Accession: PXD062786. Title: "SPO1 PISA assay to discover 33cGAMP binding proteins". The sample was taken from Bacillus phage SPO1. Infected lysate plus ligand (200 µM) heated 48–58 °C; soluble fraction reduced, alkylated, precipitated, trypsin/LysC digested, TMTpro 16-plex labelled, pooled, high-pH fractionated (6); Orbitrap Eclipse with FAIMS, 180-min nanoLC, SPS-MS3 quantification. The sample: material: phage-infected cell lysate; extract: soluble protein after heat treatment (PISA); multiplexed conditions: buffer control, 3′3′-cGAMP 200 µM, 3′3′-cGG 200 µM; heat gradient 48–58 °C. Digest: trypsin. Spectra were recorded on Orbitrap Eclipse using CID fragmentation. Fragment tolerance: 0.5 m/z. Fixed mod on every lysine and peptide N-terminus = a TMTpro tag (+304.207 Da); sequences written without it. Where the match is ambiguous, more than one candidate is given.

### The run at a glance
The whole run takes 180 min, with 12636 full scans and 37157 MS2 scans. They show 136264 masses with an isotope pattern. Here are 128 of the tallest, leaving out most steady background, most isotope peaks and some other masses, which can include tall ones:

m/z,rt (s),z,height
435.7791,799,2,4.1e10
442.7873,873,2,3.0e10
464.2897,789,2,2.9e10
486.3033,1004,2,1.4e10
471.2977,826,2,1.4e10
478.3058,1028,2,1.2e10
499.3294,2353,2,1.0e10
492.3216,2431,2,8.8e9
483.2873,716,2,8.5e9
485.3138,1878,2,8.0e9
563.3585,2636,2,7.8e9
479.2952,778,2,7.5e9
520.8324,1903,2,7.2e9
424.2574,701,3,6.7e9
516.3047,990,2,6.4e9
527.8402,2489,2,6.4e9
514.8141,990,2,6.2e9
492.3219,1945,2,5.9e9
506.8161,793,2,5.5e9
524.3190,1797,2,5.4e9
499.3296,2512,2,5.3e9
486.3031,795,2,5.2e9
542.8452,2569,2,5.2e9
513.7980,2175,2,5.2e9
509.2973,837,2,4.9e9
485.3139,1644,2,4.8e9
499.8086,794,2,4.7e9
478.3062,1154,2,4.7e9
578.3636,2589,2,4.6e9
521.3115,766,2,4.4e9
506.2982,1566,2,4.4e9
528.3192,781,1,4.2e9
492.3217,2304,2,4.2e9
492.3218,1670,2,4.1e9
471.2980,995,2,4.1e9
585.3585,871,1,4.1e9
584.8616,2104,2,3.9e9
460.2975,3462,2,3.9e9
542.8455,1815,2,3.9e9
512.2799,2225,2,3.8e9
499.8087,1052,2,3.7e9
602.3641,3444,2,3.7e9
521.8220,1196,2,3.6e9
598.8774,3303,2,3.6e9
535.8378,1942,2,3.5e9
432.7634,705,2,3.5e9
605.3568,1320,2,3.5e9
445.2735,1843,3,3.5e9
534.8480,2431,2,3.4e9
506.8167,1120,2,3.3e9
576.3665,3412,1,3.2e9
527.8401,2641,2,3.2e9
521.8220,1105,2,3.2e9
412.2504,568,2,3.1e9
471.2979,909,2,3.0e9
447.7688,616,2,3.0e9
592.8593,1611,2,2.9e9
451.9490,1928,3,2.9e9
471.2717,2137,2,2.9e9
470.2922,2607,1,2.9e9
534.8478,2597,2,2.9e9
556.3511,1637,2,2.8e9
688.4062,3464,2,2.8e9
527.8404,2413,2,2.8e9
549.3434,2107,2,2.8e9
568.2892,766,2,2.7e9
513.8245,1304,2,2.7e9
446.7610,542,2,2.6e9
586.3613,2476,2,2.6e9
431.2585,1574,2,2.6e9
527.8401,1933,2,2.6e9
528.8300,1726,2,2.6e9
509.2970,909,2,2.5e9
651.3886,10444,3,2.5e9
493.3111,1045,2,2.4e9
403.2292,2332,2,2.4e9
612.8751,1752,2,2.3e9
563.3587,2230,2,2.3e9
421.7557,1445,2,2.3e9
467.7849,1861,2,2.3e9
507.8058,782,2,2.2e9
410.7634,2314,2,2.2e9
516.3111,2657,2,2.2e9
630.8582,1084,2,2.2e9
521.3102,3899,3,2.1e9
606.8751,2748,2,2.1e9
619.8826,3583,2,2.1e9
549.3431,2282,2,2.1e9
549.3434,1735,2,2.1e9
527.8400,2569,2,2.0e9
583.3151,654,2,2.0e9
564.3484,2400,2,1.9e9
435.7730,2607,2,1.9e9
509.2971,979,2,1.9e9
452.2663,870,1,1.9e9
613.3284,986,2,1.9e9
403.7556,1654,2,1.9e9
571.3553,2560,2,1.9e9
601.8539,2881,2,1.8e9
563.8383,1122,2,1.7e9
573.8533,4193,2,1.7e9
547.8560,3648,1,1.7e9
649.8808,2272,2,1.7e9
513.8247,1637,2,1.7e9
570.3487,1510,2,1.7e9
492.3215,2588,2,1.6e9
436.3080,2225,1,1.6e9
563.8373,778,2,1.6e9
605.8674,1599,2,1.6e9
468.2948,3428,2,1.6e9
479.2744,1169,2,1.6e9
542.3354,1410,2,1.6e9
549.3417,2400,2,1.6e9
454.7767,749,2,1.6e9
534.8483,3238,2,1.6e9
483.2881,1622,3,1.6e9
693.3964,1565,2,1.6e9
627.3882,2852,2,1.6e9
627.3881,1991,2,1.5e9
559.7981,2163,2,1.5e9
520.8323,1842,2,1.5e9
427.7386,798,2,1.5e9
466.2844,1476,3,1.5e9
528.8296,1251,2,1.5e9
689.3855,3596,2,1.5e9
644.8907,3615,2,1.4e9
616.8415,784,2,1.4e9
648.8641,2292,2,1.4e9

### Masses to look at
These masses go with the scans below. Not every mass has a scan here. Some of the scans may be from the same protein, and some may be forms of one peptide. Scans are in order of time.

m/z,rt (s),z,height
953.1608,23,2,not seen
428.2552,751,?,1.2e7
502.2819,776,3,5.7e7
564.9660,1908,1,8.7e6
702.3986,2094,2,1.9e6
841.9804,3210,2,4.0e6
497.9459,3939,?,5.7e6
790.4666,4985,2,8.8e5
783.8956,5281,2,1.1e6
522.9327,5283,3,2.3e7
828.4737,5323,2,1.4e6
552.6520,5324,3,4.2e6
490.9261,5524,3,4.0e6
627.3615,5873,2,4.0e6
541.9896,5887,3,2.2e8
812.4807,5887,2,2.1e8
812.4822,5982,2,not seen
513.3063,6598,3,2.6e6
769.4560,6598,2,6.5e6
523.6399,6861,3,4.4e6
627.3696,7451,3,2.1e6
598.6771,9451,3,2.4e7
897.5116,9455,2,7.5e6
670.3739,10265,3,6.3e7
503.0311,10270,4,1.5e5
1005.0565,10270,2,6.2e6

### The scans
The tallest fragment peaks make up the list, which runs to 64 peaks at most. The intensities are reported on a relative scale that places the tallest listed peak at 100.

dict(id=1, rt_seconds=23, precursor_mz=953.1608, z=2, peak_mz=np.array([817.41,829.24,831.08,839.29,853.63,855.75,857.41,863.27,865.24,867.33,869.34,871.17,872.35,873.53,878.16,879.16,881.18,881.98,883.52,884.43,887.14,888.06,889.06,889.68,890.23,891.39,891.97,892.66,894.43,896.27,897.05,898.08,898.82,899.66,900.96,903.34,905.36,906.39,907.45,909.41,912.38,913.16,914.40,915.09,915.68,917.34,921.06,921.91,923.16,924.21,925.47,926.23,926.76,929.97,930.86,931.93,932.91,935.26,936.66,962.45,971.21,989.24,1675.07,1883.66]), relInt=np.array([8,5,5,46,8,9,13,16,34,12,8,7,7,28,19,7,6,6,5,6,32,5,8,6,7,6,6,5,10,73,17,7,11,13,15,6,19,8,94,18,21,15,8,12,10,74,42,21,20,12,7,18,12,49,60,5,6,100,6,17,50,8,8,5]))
Proposed peptides: no peptide assigned

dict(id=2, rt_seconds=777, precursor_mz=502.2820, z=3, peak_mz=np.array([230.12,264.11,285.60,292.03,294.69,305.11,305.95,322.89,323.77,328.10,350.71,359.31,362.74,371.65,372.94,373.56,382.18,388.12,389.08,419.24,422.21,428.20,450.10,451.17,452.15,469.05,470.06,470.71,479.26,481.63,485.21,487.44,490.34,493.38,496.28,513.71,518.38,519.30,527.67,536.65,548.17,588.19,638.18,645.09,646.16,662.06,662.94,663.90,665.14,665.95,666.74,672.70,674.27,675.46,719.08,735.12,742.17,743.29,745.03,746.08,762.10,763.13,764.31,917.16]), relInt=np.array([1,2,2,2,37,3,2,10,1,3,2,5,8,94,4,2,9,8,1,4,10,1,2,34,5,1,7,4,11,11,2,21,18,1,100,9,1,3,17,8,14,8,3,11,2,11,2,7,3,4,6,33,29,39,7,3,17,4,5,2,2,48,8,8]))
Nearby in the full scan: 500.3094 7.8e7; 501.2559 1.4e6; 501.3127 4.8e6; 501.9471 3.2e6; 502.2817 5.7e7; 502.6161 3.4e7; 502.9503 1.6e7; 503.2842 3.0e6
Proposed peptides:
  NENTPGHK - 99%
Fragment matches:
p-H2O+++	496.28
y4++	371.65
b4	763.13
y2++	294.69
y1	451.17
b7++	527.67
y4	742.17
b2	548.17
y3	645.09
b3	662.06
y6++	479.26
y5++	422.21
b4++	382.18
y2	588.19
y7+++ or y4-H2O++	362.74
b4 M+1	764.31
b6	917.16
y1 M+1	452.15
y4 M+1	743.29
b4-H2O++	372.94
y3 M+1	646.16
b3 M+1	662.94

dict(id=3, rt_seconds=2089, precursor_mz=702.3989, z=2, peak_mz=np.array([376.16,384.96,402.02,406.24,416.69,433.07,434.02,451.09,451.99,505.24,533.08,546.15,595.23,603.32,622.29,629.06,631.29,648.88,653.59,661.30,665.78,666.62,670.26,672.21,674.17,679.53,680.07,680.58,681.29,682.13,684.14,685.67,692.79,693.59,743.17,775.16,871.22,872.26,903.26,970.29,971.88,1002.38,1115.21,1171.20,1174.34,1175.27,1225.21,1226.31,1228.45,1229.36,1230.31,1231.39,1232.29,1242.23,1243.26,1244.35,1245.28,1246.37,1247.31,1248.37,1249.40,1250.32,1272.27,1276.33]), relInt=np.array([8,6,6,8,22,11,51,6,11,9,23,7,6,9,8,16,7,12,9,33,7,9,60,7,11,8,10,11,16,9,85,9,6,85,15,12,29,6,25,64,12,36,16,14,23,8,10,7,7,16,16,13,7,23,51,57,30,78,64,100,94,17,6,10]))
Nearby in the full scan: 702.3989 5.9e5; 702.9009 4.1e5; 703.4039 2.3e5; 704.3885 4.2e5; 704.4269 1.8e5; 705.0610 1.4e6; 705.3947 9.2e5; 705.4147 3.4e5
Proposed peptides:
  EVQNGAVINR - 99%
Fragment matches:
p-H2O++	693.59
y9	970.29
b1	434.02
b7	1002.38
b3	661.30
y8	871.22
b6	903.26
b2	533.08
y6	629.06
b9	1229.36
y7	743.17
b4	775.16
a2	505.24
y8 M+1	872.26
y3-NH3	384.96
y3	402.02

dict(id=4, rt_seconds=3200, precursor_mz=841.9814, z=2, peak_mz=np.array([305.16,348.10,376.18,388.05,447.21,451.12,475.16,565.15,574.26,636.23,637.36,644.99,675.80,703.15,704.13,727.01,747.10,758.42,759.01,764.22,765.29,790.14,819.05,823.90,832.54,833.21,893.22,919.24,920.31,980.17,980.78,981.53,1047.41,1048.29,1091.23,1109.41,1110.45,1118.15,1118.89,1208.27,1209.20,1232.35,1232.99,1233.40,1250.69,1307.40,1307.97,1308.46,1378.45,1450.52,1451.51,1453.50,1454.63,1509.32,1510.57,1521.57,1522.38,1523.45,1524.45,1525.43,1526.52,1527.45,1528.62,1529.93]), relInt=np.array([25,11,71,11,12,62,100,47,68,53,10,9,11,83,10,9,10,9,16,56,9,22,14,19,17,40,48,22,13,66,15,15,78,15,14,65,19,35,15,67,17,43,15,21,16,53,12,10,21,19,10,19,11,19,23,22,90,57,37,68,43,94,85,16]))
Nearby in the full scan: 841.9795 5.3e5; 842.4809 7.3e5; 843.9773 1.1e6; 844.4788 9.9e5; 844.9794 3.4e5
Proposed peptides:
  AVVESEQANK - 99%
Fragment matches:
b2	475.16
b4	703.15
b7	1047.41
b1	376.18
b3	574.26
y8	1208.27
y6	980.17
y7	1109.41
y1	451.12
y4	764.22
y9	1307.40
y3	636.23
y5	893.22
y2	565.15
b9	1232.35
b8	1118.15
b6	919.24
b5	790.14
y7 M+1	1110.45
y8 M+1	1209.20
b7 M+1	1048.29
b6 M+1	920.31
a2 or y5++	447.21
a1	348.10
y3 M+1	637.36
b4 M+1	704.13
y4 M+1	765.29

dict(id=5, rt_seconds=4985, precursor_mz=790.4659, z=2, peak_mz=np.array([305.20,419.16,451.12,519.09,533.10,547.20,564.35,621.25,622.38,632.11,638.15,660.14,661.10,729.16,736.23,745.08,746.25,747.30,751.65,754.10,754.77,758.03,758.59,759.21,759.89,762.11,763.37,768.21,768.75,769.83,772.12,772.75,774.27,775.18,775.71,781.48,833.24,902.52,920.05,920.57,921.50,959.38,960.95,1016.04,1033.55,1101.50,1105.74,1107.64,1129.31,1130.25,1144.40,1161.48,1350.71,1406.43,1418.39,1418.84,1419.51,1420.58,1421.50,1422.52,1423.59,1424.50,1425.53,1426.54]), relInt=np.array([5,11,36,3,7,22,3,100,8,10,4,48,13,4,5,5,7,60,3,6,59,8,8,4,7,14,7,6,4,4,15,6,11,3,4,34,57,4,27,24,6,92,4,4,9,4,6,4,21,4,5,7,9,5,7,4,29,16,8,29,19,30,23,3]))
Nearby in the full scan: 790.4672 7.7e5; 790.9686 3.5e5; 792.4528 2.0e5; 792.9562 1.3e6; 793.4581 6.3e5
Proposed peptides:
  NQISPDGLK - 99%
Fragment matches:
y3	621.25
b6	959.38
b4	747.30
y5	833.24
b3	660.14
y1	451.12
p-H2O++	781.48
y6	920.57
b2	547.20
b8	1129.31
b3 M+1	661.10
b1	419.16
a3	632.11
y7	1033.55
y3 M+1	622.38
y8	1161.48
y6 M+1	921.50
y4	736.23
y8-NH3	1144.40
b8 M+1	1130.25
b4-H2O	729.16
a8	1101.50
y2	564.35
a2	519.09

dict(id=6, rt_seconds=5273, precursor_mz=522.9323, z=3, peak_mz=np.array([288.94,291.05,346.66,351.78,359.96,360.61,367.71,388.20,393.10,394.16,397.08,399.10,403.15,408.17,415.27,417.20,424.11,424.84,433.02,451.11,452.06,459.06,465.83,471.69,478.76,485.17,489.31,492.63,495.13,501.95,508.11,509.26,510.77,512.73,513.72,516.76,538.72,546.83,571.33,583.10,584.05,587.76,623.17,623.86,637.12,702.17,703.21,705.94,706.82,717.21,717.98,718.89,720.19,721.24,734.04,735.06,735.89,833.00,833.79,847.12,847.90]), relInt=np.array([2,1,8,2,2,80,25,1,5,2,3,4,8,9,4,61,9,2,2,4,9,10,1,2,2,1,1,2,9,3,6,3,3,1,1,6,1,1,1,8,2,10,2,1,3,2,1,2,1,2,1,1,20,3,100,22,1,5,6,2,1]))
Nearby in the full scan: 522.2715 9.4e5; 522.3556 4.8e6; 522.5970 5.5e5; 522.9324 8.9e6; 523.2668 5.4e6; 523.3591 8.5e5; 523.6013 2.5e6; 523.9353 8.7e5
Proposed peptides:
  YDHLPEDAFR - 99%
Fragment matches:
y6	734.04
b3++	360.61
b4++	417.20
y6++	367.71
y6 M+1	735.06
b3	720.19
b7++	587.76
b4-H2O++	408.17
y7++	424.11
b2	583.10
y4	508.11
y3	393.10
b3 M+1	721.24
y5	637.12
b8++	623.17
b3-H2O	702.17
y8++	492.63
b2 M+1	584.05
y3 M+1	394.16
b3-H2O M+1	703.21

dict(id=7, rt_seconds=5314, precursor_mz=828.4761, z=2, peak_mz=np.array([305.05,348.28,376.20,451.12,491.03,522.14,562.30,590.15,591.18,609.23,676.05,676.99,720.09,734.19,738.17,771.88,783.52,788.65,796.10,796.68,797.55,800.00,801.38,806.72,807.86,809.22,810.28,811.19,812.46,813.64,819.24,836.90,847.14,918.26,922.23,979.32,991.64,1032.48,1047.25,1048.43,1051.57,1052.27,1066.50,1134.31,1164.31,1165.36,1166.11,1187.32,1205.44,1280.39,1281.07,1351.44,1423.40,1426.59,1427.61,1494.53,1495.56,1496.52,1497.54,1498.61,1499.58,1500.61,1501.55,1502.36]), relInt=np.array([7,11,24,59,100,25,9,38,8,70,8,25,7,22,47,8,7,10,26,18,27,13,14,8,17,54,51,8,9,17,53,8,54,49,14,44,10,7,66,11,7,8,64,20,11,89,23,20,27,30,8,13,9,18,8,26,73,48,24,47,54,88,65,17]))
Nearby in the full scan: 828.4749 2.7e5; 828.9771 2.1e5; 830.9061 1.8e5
Proposed peptides:
  ADVSGLAESAK - 99%
Fragment matches:
b2	491.03
y9	1165.36
y3	609.23
b8	1047.25
y8	1066.50
y1	451.12
y5	809.22
b6	847.14
p-H2O++	819.24
b7	918.26
y4	738.17
y7	979.32
b3	590.15
y10	1280.39
b10	1205.44
y2	522.14
b4	676.99
b1	376.20
b5	734.19
b10-H2O	1187.32
b9	1134.31
y6	922.23
b8 M+1	1048.43
y4-H2O	720.09

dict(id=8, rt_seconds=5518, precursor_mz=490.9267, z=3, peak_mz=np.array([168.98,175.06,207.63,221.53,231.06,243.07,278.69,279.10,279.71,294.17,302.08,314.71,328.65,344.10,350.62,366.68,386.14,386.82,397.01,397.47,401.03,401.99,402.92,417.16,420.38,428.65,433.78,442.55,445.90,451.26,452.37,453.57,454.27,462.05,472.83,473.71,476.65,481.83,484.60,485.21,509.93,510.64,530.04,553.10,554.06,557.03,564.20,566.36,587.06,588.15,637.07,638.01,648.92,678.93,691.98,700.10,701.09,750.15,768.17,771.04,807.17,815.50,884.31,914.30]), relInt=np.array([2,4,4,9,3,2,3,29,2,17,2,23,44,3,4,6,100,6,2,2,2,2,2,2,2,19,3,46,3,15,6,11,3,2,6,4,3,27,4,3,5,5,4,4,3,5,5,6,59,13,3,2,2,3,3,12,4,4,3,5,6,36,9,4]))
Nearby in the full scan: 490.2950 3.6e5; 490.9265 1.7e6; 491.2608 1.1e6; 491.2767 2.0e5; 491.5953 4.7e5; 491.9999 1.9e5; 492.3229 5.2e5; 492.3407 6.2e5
Proposed peptides:
  HDVDLPWER - 98%
Fragment matches:
b4++	386.14
y4	587.06
b5++	442.55
b3++	328.65
b2++	279.10
y4++	294.17
y4 M+1	588.15
y5	700.10
b5	884.31
b1++	221.53
b4	771.04
b2	557.03
y5 M+1	701.09
y1	175.06
y7	914.30
y5++	350.62

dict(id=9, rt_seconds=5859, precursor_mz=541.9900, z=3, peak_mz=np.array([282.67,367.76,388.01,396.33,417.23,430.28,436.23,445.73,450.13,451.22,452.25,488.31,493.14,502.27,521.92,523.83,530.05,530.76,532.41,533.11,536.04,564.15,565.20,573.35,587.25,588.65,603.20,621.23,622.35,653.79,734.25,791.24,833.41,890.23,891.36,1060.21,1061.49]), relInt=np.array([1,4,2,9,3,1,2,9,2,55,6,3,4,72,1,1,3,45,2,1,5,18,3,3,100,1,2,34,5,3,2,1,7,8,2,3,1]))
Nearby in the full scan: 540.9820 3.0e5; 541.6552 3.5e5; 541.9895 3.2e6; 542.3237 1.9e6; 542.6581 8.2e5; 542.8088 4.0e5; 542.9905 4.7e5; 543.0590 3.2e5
Proposed peptides:
  NEEGVGIGIK - 99%
Fragment matches:
b9++	587.25
b7++	502.27
y1	451.22
b8++	530.76
y3	621.23
y2	564.15
y5++	396.33
y6++ or b6++	445.73
b6	890.23
b5	833.41
y1 M+1	452.25
p-H2O+++	536.04
y3 M+1	622.35
b7-H2O++	493.14
b5++	417.23
y2 M+1	565.20
b8	1060.21
b6 M+1	891.36
y5	791.24

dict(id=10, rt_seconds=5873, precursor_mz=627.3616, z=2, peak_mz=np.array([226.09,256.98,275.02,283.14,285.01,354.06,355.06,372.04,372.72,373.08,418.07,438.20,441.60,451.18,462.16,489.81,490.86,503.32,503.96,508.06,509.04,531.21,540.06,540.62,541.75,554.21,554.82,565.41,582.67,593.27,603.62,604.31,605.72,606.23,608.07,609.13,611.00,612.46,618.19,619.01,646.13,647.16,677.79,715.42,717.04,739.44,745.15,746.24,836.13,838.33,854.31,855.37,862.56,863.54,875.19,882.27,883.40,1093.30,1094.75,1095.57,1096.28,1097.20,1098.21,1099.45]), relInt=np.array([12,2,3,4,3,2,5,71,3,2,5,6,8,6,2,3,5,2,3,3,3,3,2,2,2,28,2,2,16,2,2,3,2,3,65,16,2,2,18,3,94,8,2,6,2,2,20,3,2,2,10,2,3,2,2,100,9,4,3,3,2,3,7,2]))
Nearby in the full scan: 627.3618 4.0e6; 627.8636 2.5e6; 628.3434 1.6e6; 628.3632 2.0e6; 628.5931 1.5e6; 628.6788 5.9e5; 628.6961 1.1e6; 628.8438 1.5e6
Proposed peptides:
  LLDVHPQGA - 99%
Fragment matches:
b5	882.27
b3	646.13
y4	372.04
y6	608.07
b7++	554.21
b4	745.15
y6 M+1	609.13
b8++	582.67
a5	854.31
b5 M+1	883.40
b5++	441.60
b3 M+1	647.16
b1	418.07
b4 M+1	746.24
y5	509.04
y3	275.02
b2	531.21
y8	836.13
y3-H2O	256.98

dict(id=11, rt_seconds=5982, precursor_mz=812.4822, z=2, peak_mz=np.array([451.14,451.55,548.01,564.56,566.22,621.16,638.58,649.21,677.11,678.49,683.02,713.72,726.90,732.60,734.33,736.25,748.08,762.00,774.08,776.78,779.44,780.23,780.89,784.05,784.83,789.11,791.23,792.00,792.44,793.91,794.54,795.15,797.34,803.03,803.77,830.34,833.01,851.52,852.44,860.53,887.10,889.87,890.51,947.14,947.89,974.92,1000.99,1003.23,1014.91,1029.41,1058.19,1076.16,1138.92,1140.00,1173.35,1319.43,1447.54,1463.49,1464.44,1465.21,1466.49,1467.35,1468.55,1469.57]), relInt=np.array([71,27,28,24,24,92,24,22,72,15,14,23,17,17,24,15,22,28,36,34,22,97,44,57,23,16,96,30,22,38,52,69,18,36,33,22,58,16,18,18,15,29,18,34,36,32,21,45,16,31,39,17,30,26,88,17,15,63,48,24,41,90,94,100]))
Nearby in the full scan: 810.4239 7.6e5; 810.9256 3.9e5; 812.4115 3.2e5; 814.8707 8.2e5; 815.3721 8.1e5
Same neutral mass as scan 9, at another charge, but 2 min later. The peaks in common include scan 9's y1, y3 and y5.
Proposed peptides:
  NEEGVGIGIK - 99%
Fragment matches:
y5	791.23
y3	621.16
b9	1173.35
b3	677.11
y1	451.14
b7	1003.23
p-H2O++	803.03
b2	548.01
y4	734.33
a3	649.21

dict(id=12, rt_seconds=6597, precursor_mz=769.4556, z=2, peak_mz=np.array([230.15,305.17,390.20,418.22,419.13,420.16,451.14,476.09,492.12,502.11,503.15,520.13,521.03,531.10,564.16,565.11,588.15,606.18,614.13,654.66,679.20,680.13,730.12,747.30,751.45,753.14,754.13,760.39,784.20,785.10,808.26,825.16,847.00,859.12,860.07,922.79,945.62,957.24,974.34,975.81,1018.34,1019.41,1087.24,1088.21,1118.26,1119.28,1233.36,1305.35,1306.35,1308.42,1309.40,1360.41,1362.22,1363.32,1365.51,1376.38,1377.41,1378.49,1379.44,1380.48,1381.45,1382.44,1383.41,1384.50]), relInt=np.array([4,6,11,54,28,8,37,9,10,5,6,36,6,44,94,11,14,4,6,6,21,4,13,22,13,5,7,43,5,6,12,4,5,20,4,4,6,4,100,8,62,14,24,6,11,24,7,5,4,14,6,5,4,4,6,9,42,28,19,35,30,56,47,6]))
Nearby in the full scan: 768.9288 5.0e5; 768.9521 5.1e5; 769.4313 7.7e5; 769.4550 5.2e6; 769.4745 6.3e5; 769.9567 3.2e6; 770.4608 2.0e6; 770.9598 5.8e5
Proposed peptides:
  NTPLEDLK - 99%
Fragment matches:
b6	974.34
y2	564.16
y6	1018.34
p-H2O++	760.39
y1	451.14
b2	520.13
y7	1119.28
b7	1087.24
y3	679.20
b5	859.12
y6 M+1	1019.41
b4	730.12
y4	808.26
y2 M+1	565.11
a2	492.12
b7 M+1	1088.21
b2 M+1	521.03
b2-NH3	503.15
b2-H2O	502.11
b6-NH3	957.24
b5 M+1	860.07
y3 M+1	680.13

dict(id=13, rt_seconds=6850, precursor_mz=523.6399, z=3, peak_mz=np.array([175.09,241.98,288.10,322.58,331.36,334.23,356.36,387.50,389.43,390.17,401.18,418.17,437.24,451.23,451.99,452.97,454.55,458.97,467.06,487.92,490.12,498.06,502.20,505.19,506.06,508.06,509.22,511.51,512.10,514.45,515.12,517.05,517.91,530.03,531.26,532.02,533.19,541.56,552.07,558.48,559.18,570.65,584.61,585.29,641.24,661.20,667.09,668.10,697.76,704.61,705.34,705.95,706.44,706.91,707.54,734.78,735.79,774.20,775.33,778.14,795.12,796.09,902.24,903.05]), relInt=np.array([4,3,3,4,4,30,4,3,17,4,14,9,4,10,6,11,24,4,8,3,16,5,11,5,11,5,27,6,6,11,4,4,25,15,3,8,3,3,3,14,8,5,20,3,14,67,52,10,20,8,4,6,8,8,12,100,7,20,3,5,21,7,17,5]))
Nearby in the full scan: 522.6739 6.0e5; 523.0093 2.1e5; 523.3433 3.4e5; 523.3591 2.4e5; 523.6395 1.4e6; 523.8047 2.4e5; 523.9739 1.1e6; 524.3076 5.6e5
Proposed peptides:
  INELQHEILR - 99%
Fragment matches:
b3	661.20
y5	667.09
y5++	334.23
y7++	454.55
y6	795.12
b4	774.20
b7++	584.61
b9++	697.76
y6-NH3++ or y6-H2O++	389.43
b5	902.24
y4	530.03
y3	401.18
b8++	641.24
y5 M+1	668.10
b1	418.17
b2	532.02
y6 M+1	796.09
y4-H2O	512.10
y6-NH3	778.14
b5 M+1	903.05
y2	288.10
b2 M+1	533.19
b4 M+1	775.33

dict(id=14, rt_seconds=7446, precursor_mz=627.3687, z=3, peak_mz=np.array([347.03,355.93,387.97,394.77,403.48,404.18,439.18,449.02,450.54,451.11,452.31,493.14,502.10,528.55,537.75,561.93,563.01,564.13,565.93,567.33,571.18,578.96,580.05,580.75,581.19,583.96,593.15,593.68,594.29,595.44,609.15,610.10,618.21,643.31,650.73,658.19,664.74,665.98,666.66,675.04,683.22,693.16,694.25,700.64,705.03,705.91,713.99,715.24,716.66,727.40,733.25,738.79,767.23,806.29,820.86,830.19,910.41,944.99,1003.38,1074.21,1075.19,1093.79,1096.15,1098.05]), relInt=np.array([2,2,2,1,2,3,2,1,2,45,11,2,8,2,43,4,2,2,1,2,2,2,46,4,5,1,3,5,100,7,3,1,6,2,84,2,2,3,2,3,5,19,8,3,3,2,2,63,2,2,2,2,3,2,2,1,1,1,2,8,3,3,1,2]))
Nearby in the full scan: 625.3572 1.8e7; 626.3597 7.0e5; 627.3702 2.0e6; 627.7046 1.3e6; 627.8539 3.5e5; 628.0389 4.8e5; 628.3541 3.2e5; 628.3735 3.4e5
Proposed peptides:
  VQEQDVAILEK - 99%
Fragment matches:
b8++	594.29
b9++	650.73
b10++	715.24
y2	580.05
y1	451.11
b7++	537.75
y3	693.16
b7	1074.21
b6++	502.10
y3 M+1	694.25
b7 M+1	1075.19
b1	404.18
b6	1003.38

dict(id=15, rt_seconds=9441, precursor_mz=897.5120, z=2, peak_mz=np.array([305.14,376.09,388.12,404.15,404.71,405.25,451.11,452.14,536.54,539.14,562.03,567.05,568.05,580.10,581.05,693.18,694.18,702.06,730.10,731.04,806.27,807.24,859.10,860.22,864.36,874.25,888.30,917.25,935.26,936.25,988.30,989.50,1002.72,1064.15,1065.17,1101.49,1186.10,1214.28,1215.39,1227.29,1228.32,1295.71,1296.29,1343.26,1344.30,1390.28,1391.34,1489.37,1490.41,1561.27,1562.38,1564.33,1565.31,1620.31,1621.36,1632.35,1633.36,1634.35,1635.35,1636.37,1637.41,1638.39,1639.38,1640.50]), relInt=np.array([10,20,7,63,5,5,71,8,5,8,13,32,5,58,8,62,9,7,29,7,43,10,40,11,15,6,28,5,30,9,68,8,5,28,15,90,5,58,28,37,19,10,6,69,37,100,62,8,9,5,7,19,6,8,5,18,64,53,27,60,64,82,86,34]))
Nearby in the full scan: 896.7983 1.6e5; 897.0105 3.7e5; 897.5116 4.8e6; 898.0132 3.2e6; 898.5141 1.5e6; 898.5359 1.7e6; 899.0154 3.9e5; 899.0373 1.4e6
Proposed peptides:
  VYYEELLEK - 99%
Fragment matches:
y8	1390.28
b6	1101.49
y1	451.11
b8	1343.26
b5	988.30
b1	404.15
y8 M+1	1391.34
y3	693.18
b7	1214.28
y2	580.10
y4	806.27
b4	859.10
b8 M+1	1344.30
y7	1227.29
b2	567.05
y5	935.26
b3	730.10
b7 M+1	1215.39
p-H2O++	888.30
y6	1064.15
a1	376.09
y7 M+1	1228.32
y6 M+1	1065.17
y2-H2O	562.03
b4 M+1	860.22
y4 M+1	807.24
y3 M+1	694.18
y5 M+1	936.25
a2	539.14
y1 M+1	452.14
y2 M+1	581.05
a3	702.06
b3 M+1	731.04
b2 M+1	568.05
y5-H2O	917.25

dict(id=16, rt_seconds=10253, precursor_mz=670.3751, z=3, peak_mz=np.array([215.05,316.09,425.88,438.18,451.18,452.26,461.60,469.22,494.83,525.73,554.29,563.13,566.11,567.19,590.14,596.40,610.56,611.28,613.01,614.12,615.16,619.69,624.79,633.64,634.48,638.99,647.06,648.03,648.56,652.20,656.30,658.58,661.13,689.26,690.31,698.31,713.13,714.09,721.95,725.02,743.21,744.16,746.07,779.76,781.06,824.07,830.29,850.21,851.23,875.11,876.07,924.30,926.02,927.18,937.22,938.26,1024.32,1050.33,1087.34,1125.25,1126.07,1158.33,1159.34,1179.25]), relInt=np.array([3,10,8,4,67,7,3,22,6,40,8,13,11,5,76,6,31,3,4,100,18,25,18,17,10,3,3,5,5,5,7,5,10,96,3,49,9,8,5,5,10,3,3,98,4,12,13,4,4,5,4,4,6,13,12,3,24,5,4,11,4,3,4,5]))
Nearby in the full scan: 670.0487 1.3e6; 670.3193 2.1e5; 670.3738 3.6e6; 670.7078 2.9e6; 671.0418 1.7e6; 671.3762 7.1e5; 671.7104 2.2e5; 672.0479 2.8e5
Proposed peptides:
  DFSAVLLESEYK - 99%
Fragment matches:
y2	614.12
b11++	779.76
b10-H2O++	689.26
b8++	590.14
y1	451.18
b10++	698.31
b7++	525.73
b6++	469.22
y2 M+1	615.16
b9-H2O++	624.79
b9++ or y8-H2O++	633.64
y4	830.29
b6	937.22
b5	824.07
y3	743.21
y10-H2O++ or y10-NH3++	713.13
y1 M+1	452.26
b7	1050.33
y10++	721.95
y3 M+1	744.16
b6 M+1	938.26

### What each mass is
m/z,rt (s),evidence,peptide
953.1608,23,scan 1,unlabelled
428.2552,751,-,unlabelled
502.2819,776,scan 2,NENTPGHK
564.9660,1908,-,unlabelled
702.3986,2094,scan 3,EVQNGAVINR
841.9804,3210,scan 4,AVVESEQANK
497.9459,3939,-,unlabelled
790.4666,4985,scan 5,NQISPDGLK
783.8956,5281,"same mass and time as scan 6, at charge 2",YDHLPEDAFR
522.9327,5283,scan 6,YDHLPEDAFR
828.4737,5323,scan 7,ADVSGLAESAK
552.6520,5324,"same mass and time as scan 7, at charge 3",ADVSGLAESAK
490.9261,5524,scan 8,HDVDLPWER
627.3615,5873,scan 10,LLDVHPQGA
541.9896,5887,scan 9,NEEGVGIGIK
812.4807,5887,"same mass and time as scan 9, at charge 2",NEEGVGIGIK
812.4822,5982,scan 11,NEEGVGIGIK
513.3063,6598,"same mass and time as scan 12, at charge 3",NTPLEDLK
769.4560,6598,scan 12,NTPLEDLK
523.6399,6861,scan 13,INELQHEILR
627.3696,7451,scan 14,VQEQDVAILEK
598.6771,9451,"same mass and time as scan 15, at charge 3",VYYEELLEK
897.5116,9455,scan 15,VYYEELLEK
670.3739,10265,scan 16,DFSAVLLESEYK
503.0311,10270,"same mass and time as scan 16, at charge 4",DFSAVLLESEYK
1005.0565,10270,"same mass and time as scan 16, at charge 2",DFSAVLLESEYK